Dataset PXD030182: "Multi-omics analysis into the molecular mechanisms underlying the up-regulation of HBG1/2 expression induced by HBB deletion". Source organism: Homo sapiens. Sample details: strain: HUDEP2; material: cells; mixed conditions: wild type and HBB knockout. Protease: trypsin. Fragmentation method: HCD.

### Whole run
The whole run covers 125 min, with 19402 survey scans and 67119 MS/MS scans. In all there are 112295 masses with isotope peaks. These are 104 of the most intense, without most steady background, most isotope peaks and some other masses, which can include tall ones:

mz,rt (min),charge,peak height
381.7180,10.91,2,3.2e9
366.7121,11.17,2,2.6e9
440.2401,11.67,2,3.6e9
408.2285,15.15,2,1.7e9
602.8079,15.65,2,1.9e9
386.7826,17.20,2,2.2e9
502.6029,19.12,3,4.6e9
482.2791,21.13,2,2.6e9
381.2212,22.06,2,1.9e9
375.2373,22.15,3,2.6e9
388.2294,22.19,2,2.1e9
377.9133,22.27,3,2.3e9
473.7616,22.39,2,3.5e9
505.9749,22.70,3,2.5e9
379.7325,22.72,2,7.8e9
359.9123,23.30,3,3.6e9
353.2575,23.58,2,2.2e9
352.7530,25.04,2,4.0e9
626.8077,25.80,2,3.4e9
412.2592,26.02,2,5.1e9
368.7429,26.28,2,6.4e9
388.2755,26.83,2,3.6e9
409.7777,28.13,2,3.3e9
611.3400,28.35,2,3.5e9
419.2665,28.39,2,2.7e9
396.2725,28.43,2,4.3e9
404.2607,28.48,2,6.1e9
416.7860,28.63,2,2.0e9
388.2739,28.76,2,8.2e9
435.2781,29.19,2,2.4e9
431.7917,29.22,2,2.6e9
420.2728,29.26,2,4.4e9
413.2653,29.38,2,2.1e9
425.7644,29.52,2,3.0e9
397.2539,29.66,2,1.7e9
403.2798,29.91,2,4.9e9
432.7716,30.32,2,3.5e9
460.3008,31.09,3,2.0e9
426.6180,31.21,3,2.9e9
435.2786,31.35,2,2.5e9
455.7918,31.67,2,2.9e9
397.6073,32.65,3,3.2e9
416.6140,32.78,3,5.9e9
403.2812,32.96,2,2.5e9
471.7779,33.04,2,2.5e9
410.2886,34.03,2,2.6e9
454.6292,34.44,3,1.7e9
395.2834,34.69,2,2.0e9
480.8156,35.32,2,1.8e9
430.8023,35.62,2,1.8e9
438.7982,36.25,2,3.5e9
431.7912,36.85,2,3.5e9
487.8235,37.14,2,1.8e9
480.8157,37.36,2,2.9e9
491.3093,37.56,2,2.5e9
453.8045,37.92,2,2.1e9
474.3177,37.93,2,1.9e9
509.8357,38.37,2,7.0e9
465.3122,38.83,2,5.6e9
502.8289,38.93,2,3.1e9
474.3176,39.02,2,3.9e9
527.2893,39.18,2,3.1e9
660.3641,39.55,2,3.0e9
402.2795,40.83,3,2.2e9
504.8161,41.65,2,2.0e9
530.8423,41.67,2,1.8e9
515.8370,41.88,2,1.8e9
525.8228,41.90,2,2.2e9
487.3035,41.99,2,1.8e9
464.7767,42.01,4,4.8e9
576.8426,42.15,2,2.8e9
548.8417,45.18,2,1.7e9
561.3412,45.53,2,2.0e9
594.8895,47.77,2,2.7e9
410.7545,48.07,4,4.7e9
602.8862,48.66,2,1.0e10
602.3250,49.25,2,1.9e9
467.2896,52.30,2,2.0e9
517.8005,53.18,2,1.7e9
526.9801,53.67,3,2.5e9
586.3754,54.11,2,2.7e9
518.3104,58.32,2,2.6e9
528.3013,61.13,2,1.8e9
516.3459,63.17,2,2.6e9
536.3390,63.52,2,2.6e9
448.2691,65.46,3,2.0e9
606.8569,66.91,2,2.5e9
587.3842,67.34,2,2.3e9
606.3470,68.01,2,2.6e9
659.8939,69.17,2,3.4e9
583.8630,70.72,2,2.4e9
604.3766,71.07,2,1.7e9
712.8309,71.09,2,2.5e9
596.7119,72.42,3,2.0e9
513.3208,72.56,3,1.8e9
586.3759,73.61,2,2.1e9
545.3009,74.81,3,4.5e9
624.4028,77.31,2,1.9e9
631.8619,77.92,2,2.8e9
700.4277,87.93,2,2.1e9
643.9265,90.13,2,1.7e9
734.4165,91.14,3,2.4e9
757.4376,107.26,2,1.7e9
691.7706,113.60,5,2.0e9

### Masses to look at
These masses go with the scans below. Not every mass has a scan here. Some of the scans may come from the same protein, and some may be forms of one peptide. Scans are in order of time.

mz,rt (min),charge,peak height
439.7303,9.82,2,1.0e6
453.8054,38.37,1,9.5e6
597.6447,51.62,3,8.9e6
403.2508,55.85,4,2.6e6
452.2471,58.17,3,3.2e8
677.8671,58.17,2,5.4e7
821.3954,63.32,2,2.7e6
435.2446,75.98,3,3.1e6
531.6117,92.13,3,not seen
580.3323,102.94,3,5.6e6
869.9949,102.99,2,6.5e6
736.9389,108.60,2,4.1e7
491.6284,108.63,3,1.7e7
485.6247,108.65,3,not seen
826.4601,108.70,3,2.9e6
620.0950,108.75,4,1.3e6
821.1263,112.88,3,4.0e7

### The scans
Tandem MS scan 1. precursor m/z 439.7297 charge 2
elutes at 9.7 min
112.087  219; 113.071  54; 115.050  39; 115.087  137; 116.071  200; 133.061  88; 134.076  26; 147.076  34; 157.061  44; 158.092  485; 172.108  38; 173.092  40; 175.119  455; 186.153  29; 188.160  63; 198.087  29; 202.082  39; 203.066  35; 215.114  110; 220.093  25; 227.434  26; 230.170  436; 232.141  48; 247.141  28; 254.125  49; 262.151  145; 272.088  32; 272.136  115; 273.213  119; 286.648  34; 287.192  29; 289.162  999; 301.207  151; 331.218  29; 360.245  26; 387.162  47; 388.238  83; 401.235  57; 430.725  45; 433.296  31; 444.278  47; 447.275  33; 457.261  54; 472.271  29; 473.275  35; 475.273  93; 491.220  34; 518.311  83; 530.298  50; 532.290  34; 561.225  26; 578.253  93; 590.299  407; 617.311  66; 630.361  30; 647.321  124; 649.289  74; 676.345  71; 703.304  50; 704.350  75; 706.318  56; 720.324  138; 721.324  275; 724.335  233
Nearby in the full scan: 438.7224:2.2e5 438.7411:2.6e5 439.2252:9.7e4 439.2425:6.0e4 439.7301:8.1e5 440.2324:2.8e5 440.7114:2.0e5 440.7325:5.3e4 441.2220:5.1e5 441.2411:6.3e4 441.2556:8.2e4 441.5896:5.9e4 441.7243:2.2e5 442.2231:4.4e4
Marked peaks:
112.087  immonium R-NH3
115.050  int. GG
158.092  y1-NH3
175.119  y1
203.066  int. SD
215.114  y2-NH3
230.170  whole tag
232.141  y2
272.136  y3-NH3
273.213  a1
289.162  y3
301.207  b1
360.245  a2
387.162  y4-NH3
388.238  b2
430.725  precursor-H2O++
447.275  a3
457.261  b3-H2O
475.273  b3
491.220  y5
561.225  y6-NH3
578.253  y6
590.299  b4
647.321  b5
Suggested sequence: (tmt)-ASSDGGR
Estimated confidence: firm
Could also be: n/a

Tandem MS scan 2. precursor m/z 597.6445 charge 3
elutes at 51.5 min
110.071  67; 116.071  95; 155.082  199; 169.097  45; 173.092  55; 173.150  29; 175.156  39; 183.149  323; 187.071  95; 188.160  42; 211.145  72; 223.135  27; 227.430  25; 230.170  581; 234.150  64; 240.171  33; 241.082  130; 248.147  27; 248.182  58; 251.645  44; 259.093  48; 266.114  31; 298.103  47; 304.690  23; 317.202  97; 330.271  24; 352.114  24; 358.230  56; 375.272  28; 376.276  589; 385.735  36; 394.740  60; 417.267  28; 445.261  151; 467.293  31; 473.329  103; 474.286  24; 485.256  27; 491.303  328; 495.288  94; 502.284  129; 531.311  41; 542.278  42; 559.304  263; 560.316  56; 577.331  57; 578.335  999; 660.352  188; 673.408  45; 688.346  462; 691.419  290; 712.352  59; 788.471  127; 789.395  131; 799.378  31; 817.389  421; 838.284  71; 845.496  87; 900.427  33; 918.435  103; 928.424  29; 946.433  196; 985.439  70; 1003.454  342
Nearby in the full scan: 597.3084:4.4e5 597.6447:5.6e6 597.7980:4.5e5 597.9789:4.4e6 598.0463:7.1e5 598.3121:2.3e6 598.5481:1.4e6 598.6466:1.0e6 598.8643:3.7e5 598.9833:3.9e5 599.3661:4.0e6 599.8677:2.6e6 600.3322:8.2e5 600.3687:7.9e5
Marked peaks:
155.082  int. GP
183.149  int. PL-CO
187.071  int. GE
211.145  int. PL
230.170  whole tag
241.082  int. EE-H2O
259.093  int. EE
317.202  b1
376.276  y1
385.735  y5-H2O++
394.740  y5++
417.267  a2
445.261  b2
474.286  a3
485.256  b3-NH3
491.303  y2
502.284  b3
531.311  a4
542.278  b4-NH3
559.304  b4
578.335  y3
660.352  a5
673.408  y4-H2O
688.346  b5
691.419  y4
788.471  y5
789.395  a6
799.378  b6-H2O
817.389  b6
845.496  y6
918.435  a7
928.424  b7-H2O
946.433  b7
985.439  b8-H2O
1003.454  b8
Suggested sequence: (tmt)-SQGGEEEGPLSDK(tmt)
Estimated confidence: firm
Could also be: n/a

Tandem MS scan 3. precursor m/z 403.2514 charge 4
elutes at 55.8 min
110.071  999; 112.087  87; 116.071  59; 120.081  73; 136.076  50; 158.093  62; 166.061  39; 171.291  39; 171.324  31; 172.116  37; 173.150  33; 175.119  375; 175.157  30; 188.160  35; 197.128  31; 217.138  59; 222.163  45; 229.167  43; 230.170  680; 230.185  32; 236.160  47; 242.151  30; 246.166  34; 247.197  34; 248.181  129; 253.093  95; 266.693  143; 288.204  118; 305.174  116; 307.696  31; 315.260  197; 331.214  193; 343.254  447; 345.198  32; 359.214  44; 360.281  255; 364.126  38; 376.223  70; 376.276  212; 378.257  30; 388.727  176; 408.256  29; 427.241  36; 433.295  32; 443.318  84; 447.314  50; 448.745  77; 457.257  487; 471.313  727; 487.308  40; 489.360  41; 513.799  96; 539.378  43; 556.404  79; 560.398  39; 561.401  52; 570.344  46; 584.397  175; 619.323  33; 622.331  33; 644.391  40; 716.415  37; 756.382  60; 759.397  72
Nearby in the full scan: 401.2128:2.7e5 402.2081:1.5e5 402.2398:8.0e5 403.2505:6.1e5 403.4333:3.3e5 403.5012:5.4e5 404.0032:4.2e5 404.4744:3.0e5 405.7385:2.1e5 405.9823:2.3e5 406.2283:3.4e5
Marked peaks:
110.071  immonium H
112.087  immonium R-NH3
158.093  y1-NH3
175.119  y1
230.170  whole tag
242.151  int. QL
253.093  int. HD
266.693  y2++
305.174  y5+++
315.260  a1
331.214  y3++
343.254  b1
388.727  y4++
443.318  a2
448.745  y5-NH3++
457.257  y5++
471.313  b2
487.308  int. EK(tmt)
513.799  y6++
556.404  a3
570.344  y7++
584.397  b3
644.391  y3-NH3
Suggested sequence: (tmt)-IQLIHDEK(tmt)R
Estimated confidence: firm
Could also be: n/a

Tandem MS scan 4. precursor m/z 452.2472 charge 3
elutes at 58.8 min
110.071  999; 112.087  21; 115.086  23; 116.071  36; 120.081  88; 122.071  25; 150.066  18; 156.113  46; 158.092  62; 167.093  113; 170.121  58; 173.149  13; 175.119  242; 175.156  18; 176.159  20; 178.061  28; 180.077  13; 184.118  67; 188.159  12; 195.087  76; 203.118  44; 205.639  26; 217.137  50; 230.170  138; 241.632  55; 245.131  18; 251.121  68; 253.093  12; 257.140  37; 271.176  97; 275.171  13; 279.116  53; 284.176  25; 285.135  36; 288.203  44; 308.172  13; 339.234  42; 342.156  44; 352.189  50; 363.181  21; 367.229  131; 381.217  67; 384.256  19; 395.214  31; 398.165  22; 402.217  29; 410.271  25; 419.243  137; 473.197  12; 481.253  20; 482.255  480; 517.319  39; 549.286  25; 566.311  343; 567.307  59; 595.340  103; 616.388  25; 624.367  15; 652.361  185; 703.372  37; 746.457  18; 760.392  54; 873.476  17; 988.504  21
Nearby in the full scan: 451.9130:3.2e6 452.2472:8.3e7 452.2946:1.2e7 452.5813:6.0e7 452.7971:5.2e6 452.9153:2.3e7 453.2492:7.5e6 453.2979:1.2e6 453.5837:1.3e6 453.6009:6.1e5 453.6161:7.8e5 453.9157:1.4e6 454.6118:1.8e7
Marked peaks:
110.071  immonium H
112.087  immonium R-NH3
120.081  immonium F
158.092  y1-NH3
167.093  int. GH-CO
175.119  y1
184.118  b1++
195.087  int. GH
217.137  int. ML-CO
230.170  whole tag
241.632  b2++
245.131  int. ML
251.121  int. FM-CO
257.140  int. HF-CO
271.176  y2-NH3
279.116  int. FM
285.135  int. HF
288.203  y2
308.172  int. LGH
339.234  a1
342.156  int. GHF
352.189  y5++
367.229  b1
395.214  b5++
402.217  y3-NH3
419.243  y3
473.197  int. GHFM
482.255  b2
549.286  y4-NH3
566.311  y4
595.340  b3
624.367  a4
652.361  b4
703.372  y5
760.392  y6
873.476  y7
988.504  y8
Suggested sequence: (tmt)-HDLGHFMLR
Estimated confidence: firm
Could also be: n/a

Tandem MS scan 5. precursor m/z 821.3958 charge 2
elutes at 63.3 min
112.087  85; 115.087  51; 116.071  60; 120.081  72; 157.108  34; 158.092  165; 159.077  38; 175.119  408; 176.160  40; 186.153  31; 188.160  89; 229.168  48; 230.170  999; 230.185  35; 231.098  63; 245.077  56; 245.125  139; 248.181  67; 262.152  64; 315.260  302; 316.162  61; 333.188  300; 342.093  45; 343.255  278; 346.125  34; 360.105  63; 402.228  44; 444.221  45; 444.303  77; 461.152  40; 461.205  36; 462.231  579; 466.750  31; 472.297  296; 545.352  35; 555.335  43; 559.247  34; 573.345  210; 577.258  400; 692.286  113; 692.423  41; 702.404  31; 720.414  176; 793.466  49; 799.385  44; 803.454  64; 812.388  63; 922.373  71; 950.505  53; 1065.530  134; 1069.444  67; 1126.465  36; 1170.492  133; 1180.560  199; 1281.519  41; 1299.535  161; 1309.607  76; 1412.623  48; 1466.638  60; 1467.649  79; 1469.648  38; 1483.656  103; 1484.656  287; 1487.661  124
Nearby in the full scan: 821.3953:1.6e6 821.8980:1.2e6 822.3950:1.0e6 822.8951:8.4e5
Marked peaks:
112.087  immonium R-NH3
120.081  immonium F
157.108  y1-H2O
158.092  y1-NH3
159.077  int. AS
175.119  y1
230.170  whole tag
231.098  int. ET
245.077  int. ED
245.125  y2-NH3
262.152  y2
315.260  a1
316.162  y3-NH3
333.188  y3
342.093  int. EDD-H2O
343.255  b1
346.125  int. TED
360.105  int. EDD
444.221  y4-H2O
444.303  a2
461.152  int. TEDD
462.231  y4
472.297  b2
545.352  a3
555.335  b3-H2O
559.247  y5-H2O
573.345  b3
577.258  y5
692.286  y6
692.423  a4
702.404  b4-H2O
720.414  b4
803.454  b5-H2O
812.388  precursor-H2O++
922.373  y8
950.505  b6
1065.530  b7
1069.444  y9
1170.492  y10
1180.560  b8
1281.519  y11-H2O
1299.535  y11
1309.607  b9
Suggested sequence: (tmt)-IETFTEDDEASR
Estimated confidence: firm
Could also be: n/a

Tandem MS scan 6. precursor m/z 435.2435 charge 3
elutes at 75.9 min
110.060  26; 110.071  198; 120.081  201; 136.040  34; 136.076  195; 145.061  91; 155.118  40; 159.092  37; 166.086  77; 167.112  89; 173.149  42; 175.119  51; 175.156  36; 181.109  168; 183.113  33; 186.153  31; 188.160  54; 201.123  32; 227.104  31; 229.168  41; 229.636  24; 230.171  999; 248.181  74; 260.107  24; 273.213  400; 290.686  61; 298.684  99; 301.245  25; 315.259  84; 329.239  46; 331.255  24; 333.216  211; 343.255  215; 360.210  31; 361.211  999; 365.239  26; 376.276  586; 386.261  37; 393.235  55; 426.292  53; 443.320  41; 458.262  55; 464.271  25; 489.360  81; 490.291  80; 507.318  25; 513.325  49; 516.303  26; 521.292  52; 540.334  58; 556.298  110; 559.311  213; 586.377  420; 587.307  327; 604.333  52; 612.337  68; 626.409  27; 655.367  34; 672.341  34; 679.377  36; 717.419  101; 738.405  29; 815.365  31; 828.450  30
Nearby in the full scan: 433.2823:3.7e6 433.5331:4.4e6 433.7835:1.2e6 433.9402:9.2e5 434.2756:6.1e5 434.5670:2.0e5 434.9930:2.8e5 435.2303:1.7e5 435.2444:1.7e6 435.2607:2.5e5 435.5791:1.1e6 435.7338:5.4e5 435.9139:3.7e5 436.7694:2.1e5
Marked peaks:
227.104  int. PE
230.171  whole tag
333.216  a1
361.211  b1
376.276  y1
458.262  b2
489.360  y2
559.311  a3
586.377  y3
587.307  b3
717.419  y4
815.365  b5
828.450  y5-H2O
Suggested sequence: (tmt)-MPEMD(-h2o)LK(tmt)
Estimated confidence: good
Could also be: n/a

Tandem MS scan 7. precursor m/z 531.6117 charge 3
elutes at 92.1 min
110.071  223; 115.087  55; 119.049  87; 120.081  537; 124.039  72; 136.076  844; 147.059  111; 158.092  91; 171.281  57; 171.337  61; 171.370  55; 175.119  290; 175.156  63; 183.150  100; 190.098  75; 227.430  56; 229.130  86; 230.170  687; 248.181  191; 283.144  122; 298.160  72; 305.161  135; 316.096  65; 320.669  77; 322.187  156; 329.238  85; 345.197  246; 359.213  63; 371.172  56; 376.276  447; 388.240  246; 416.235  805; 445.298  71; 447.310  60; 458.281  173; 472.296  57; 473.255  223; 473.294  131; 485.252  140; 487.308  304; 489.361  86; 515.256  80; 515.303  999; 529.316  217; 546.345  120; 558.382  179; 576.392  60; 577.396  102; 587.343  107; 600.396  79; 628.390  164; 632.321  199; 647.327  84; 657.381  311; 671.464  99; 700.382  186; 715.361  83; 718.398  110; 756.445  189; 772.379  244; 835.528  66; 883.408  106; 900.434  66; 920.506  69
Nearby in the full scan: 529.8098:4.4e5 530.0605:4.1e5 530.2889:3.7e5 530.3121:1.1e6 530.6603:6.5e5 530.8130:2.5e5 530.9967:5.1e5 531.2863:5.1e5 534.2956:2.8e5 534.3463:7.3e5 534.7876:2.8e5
Marked peaks:
120.081  immonium F
136.076  immonium Y
158.092  y1-NH3
175.119  y1
230.170  whole tag
305.161  y2-NH3
322.187  y2
345.197  b1
388.240  a2
416.235  b2
485.252  y3
487.308  a3
515.303  b3
600.396  a4
628.390  b4
632.321  y4
715.361  y5-CH4SO
756.445  b5
772.379  y6-CH4SO
900.434  y7-CH4SO
Suggested sequence: (tmt)-DAVLQGM(ox)FYFR isolated at M+1
Estimated confidence: firm
Could also be: n/a

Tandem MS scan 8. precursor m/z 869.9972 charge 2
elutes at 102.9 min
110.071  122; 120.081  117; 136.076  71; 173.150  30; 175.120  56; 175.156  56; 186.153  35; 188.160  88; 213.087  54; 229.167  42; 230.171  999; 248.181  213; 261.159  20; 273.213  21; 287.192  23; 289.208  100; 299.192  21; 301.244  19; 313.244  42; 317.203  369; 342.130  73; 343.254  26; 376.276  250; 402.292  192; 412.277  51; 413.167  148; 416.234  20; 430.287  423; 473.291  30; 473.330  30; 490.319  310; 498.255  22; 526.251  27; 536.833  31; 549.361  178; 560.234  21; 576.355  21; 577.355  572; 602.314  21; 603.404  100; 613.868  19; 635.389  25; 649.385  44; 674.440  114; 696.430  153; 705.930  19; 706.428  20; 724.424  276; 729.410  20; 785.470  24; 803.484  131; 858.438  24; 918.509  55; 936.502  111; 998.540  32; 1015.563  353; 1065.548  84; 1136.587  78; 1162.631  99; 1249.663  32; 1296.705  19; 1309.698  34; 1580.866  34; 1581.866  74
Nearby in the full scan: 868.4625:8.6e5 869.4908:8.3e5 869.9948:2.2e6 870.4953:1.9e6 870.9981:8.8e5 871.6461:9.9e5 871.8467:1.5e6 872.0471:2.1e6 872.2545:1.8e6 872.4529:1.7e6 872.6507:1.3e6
Marked peaks:
120.081  immonium F
213.087  int. PD
230.171  whole tag
261.159  int. LF
289.208  a1
317.203  b1
342.130  int. PDE
376.276  y1
402.292  a2
412.277  b2-H2O
413.167  int. PDEA
430.287  b2
473.291  y2-NH3
490.319  y2
526.251  int. PDEAI
549.361  a3
577.355  b3
603.404  y3
674.440  y4
696.430  a4
724.424  b4
785.470  y5-H2O
803.484  y5
918.509  y6
936.502  b6
998.540  y7-NH3
1015.563  y7
1065.548  b7
1136.587  b8
1162.631  y8
1249.663  b9
1309.698  y9
Suggested sequence: (tmt)-SLFFPDEAINK(tmt)
Estimated confidence: firm
Could also be: n/a

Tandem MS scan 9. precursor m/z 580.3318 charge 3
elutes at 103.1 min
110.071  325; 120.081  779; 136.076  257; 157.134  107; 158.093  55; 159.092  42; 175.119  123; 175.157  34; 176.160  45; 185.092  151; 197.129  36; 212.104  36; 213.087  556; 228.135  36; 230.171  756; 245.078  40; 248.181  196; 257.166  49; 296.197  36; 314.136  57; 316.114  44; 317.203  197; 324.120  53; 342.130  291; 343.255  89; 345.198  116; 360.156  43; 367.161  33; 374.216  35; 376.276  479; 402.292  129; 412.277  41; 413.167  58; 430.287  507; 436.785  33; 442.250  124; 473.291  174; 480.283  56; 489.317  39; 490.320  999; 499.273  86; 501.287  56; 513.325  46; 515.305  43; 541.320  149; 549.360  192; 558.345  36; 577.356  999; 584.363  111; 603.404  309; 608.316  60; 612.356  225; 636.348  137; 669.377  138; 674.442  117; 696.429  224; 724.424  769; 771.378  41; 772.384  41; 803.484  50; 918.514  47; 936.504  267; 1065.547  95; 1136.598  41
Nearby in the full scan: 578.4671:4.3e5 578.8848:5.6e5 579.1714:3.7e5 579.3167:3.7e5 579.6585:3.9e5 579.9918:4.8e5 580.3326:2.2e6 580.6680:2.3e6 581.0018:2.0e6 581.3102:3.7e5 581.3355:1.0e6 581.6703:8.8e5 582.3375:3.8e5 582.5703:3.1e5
Same neutral mass as scan 8, at another charge and at about the same time. Recurring here: that scan's b6, b7, y1, y2, y3, y4, y5 and y6.
Marked peaks:
120.081  immonium F
185.092  int. PD-CO
213.087  int. PD
228.135  int. IN
230.171  whole tag
245.078  int. DE
316.114  int. DEA
317.203  b1
324.120  int. PDE-H2O
342.130  int. PDE
360.156  int. FPD
376.276  y1
402.292  a2
412.277  b2-H2O
413.167  int. PDEA
430.287  b2
473.291  y2-NH3
490.320  y2
549.360  a3
577.356  b3
603.404  y3
674.442  y4
696.429  a4
724.424  b4
803.484  y5
918.514  y6
936.504  b6
1065.547  b7
Suggested sequence: (tmt)-SLFFPDEAINK(tmt)
Estimated confidence: firm
Could also be: n/a

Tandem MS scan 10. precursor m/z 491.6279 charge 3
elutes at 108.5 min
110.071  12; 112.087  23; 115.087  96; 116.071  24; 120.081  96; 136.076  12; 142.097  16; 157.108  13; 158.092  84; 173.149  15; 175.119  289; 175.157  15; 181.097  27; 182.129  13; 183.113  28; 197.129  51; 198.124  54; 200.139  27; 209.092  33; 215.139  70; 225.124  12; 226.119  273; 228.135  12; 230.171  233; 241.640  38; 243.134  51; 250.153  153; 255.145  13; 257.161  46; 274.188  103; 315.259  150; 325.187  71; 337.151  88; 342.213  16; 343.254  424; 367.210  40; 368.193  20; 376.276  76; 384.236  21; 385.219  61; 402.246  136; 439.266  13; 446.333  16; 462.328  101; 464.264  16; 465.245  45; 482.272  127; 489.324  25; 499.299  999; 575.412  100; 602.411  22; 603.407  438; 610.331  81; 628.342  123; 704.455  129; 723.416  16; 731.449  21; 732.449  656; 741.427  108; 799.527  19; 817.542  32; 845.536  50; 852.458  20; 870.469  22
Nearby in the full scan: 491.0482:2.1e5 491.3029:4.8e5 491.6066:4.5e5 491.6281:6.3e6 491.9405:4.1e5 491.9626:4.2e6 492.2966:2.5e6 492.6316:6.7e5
Marked peaks:
112.087  immonium R-NH3
120.081  immonium F
157.108  y1-H2O
158.092  y1-NH3
175.119  y1
198.124  int. PQ-CO
200.139  int. QV-CO
215.139  int. LE-CO
225.124  int. LE-H2O
226.119  int. PQ
228.135  int. QV
230.171  whole tag
241.640  y4-NH3++
243.134  int. LE
250.153  y4++
257.161  y2-NH3
274.188  y2
315.259  a1
325.187  int. PQV
343.254  b1
384.236  y3-H2O
385.219  y3-NH3
402.246  y3
462.328  a2
482.272  y4-NH3
499.299  y4
575.412  a3
603.407  b3
610.331  y5-H2O
628.342  y5
704.455  a4
723.416  y6-H2O
732.449  b4
741.427  y6
817.542  a5
845.536  b5
852.458  y7-H2O
870.469  y7
Suggested sequence: (tmt)-LFLELEPQVR
Estimated confidence: firm
Could also be: n/a

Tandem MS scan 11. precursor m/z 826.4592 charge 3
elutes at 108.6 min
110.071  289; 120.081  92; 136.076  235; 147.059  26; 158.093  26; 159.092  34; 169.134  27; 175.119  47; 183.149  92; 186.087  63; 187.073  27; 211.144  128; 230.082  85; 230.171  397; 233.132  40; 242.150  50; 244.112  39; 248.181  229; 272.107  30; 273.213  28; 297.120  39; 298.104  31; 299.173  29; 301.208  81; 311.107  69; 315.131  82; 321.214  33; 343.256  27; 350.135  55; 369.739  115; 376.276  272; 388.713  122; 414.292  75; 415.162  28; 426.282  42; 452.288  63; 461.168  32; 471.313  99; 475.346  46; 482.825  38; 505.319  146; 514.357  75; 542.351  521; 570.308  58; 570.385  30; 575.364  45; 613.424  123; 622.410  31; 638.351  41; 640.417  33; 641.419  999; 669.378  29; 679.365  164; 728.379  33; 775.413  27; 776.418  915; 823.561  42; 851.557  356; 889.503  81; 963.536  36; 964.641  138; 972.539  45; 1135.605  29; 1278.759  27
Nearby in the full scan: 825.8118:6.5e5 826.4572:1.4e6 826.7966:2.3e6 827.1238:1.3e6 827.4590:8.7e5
Marked peaks:
136.076  immonium Y
158.093  int. QG-CO
183.149  int. PL-CO
186.087  int. QG
187.073  int. GE
211.144  int. PL
230.171  whole tag
242.150  int. IQ
244.112  int. PC[+71.0371]-CO
272.107  int. PC[+71.0371]
273.213  a1
297.120  int. QGE-H2O
299.173  int. IQG
301.208  b1
311.107  int. YM[+15.9949]
315.131  int. QGE
350.135  int. GEY
376.276  y1
388.713  y4++
414.292  b2
452.288  int. PLIQ
471.313  b3
505.319  y2
514.357  a4
542.351  b4
613.424  a5
638.351  int. PLIQGE
641.419  b5
679.365  y3
776.418  y4
823.561  a7
851.557  b7
889.503  y5
964.641  b8
972.539  y6-CH4SO
1135.605  y7-CH4SO
1278.759  b11
Suggested sequence: [+229.1629]-AIGAVPLIQGEYM[+15.9949]IPC[+71.0371]EK[+229.1629]
Estimated confidence: good
Could also be: n/a

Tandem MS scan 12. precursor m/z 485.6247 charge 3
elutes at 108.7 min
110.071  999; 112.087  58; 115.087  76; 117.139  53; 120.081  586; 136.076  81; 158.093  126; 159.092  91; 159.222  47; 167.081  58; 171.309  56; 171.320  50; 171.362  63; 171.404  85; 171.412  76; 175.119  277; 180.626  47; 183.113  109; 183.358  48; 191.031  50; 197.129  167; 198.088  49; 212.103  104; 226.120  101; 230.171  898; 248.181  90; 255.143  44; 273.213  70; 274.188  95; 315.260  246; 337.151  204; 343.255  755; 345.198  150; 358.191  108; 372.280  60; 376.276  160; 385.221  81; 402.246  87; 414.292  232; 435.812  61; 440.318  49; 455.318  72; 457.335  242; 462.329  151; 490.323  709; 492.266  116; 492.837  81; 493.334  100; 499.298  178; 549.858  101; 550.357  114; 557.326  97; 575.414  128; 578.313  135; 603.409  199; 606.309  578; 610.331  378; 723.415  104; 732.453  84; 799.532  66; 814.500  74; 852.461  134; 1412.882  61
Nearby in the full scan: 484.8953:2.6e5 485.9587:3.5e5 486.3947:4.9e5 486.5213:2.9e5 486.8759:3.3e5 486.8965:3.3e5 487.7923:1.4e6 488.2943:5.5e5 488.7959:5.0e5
Compared with scan 10, this peptide measures about 18.01 Da lighter. Shared peaks include scan 10's b1, b3, b4, y1, y2, y3 and y4. Shifted by that mass: that scan's y5 to 610.331, y6 to 723.415, y7 to 852.461.
Marked peaks:
112.087  immonium R-NH3
120.081  immonium F
158.093  y1-NH3
175.119  y1
226.120  int. PQ
230.171  whole tag
274.188  y2
315.260  a1
337.151  int. E(-h2o)PQ
343.255  b1
385.221  y3-NH3
402.246  y3
462.329  a2
490.323  b2
499.298  y4
575.414  a3
603.409  b3
610.331  y5
723.415  y6
732.453  b4
852.461  y7
Suggested sequence: (tmt)-LFLELE(-h2o)PQVR
Estimated confidence: good
Could also be: n/a

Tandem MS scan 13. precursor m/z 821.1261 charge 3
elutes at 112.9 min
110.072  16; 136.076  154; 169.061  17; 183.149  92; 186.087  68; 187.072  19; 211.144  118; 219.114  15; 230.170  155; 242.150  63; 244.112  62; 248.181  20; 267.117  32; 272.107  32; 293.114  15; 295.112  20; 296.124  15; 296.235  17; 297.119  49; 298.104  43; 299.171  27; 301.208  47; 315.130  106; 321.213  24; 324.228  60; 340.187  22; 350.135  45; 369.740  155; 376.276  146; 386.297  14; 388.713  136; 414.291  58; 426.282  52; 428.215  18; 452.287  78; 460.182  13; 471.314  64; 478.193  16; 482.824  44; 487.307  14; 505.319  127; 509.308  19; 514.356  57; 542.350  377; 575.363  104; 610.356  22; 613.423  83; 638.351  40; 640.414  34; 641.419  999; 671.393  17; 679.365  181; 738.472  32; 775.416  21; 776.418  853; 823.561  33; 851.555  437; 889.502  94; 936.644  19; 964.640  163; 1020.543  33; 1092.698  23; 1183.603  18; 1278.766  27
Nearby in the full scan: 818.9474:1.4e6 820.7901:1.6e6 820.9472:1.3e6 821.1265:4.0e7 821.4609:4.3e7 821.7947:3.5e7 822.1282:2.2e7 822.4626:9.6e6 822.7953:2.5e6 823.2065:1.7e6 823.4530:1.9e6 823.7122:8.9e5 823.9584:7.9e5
Compared with scan 11, the neutral mass is about 16.00 Da lighter. Shared peaks include scan 11's b8, b11, y1, y2, y3, y4, y4++ and y5.
Marked peaks:
136.076  immonium Y
169.061  int. GE-H2O
183.149  int. PL-CO
186.087  int. QG
187.072  int. GE
211.144  int. PL
230.170  whole tag
242.150  int. IQ
244.112  int. PC[+71.0371]-CO
267.117  int. YM-CO
272.107  int. PC[+71.0371]
293.114  int. EY
295.112  int. YM
297.119  int. QGE-H2O
299.171  int. IQG
301.208  b1
315.130  int. QGE
324.228  int. PLI
340.187  y3++
350.135  int. GEY
376.276  y1
386.297  a2
388.713  y4++
414.291  b2
428.215  int. IQGE
452.287  int. PLIQ
471.314  b3
478.193  int. QGEY
487.307  y2-H2O
505.319  y2
509.308  int. PLIQG
514.356  a4
542.350  b4
613.423  a5
638.351  int. PLIQGE
641.419  b5
679.365  y3
738.472  b6
776.418  y4
823.561  a7
851.555  b7
889.502  y5
936.644  a8
964.640  b8
1020.543  y6
1092.698  b9
1183.603  y7
1278.766  b11
Suggested sequence: [+229.1629]-AIGAVPLIQGEYMIPC[+71.0371]EK[+229.1629]
Estimated confidence: good
Could also be: n/a

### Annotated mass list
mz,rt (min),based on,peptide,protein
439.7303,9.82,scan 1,(tmt)-ASSDGGR,AHNAK2
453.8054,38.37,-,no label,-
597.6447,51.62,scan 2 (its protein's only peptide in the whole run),(tmt)-SQGGEEEGPLSDK(tmt),MAF1 (rests on one peptide)
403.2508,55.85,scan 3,(tmt)-IQLIHDEK(tmt)R,AHNAK2
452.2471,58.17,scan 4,(tmt)-HDLGHFMLR,BLVRB
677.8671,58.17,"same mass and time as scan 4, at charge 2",(tmt)-HDLGHFMLR,BLVRB
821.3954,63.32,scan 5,(tmt)-IETFTEDDEASR,GCLC
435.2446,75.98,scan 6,(tmt)-MPEMD(-h2o)LK(tmt),AHNAK2
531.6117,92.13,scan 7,(tmt)-DAVLQGM(ox)FYFR isolated at M+1,GCLC
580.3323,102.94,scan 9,(tmt)-SLFFPDEAINK(tmt),GCLC
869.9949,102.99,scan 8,(tmt)-SLFFPDEAINK(tmt),GCLC
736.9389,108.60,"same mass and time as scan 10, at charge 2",(tmt)-LFLELEPQVR,GPS1
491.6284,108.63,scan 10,(tmt)-LFLELEPQVR,GPS1
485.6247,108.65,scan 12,(tmt)-LFLELE(-h2o)PQVR,GPS1
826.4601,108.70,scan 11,[+229.1629]-AIGAVPLIQGEYM[+15.9949]IPC[+71.0371]EK[+229.1629],CTSD
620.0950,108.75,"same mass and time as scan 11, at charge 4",[+229.1629]-AIGAVPLIQGEYM[+15.9949]IPC[+71.0371]EK[+229.1629],CTSD
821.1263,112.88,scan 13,[+229.1629]-AIGAVPLIQGEYMIPC[+71.0371]EK[+229.1629],CTSD

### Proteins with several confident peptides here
- Scans 1, 3 and 6: 3 peptides of Protein AHNAK2 (AHNAK2, Q8IVF2). These scans cover residues 648-656, 2576-2582 and 5064-5070 of its 5795 residues.
- Scans 5, 7, 8 and 9: 3 peptides of Glutamate--cysteine ligase catalytic subunit (GCLC, P48506). These scans cover residues 172-182, 218-229 and 477-487 of its 637 residues.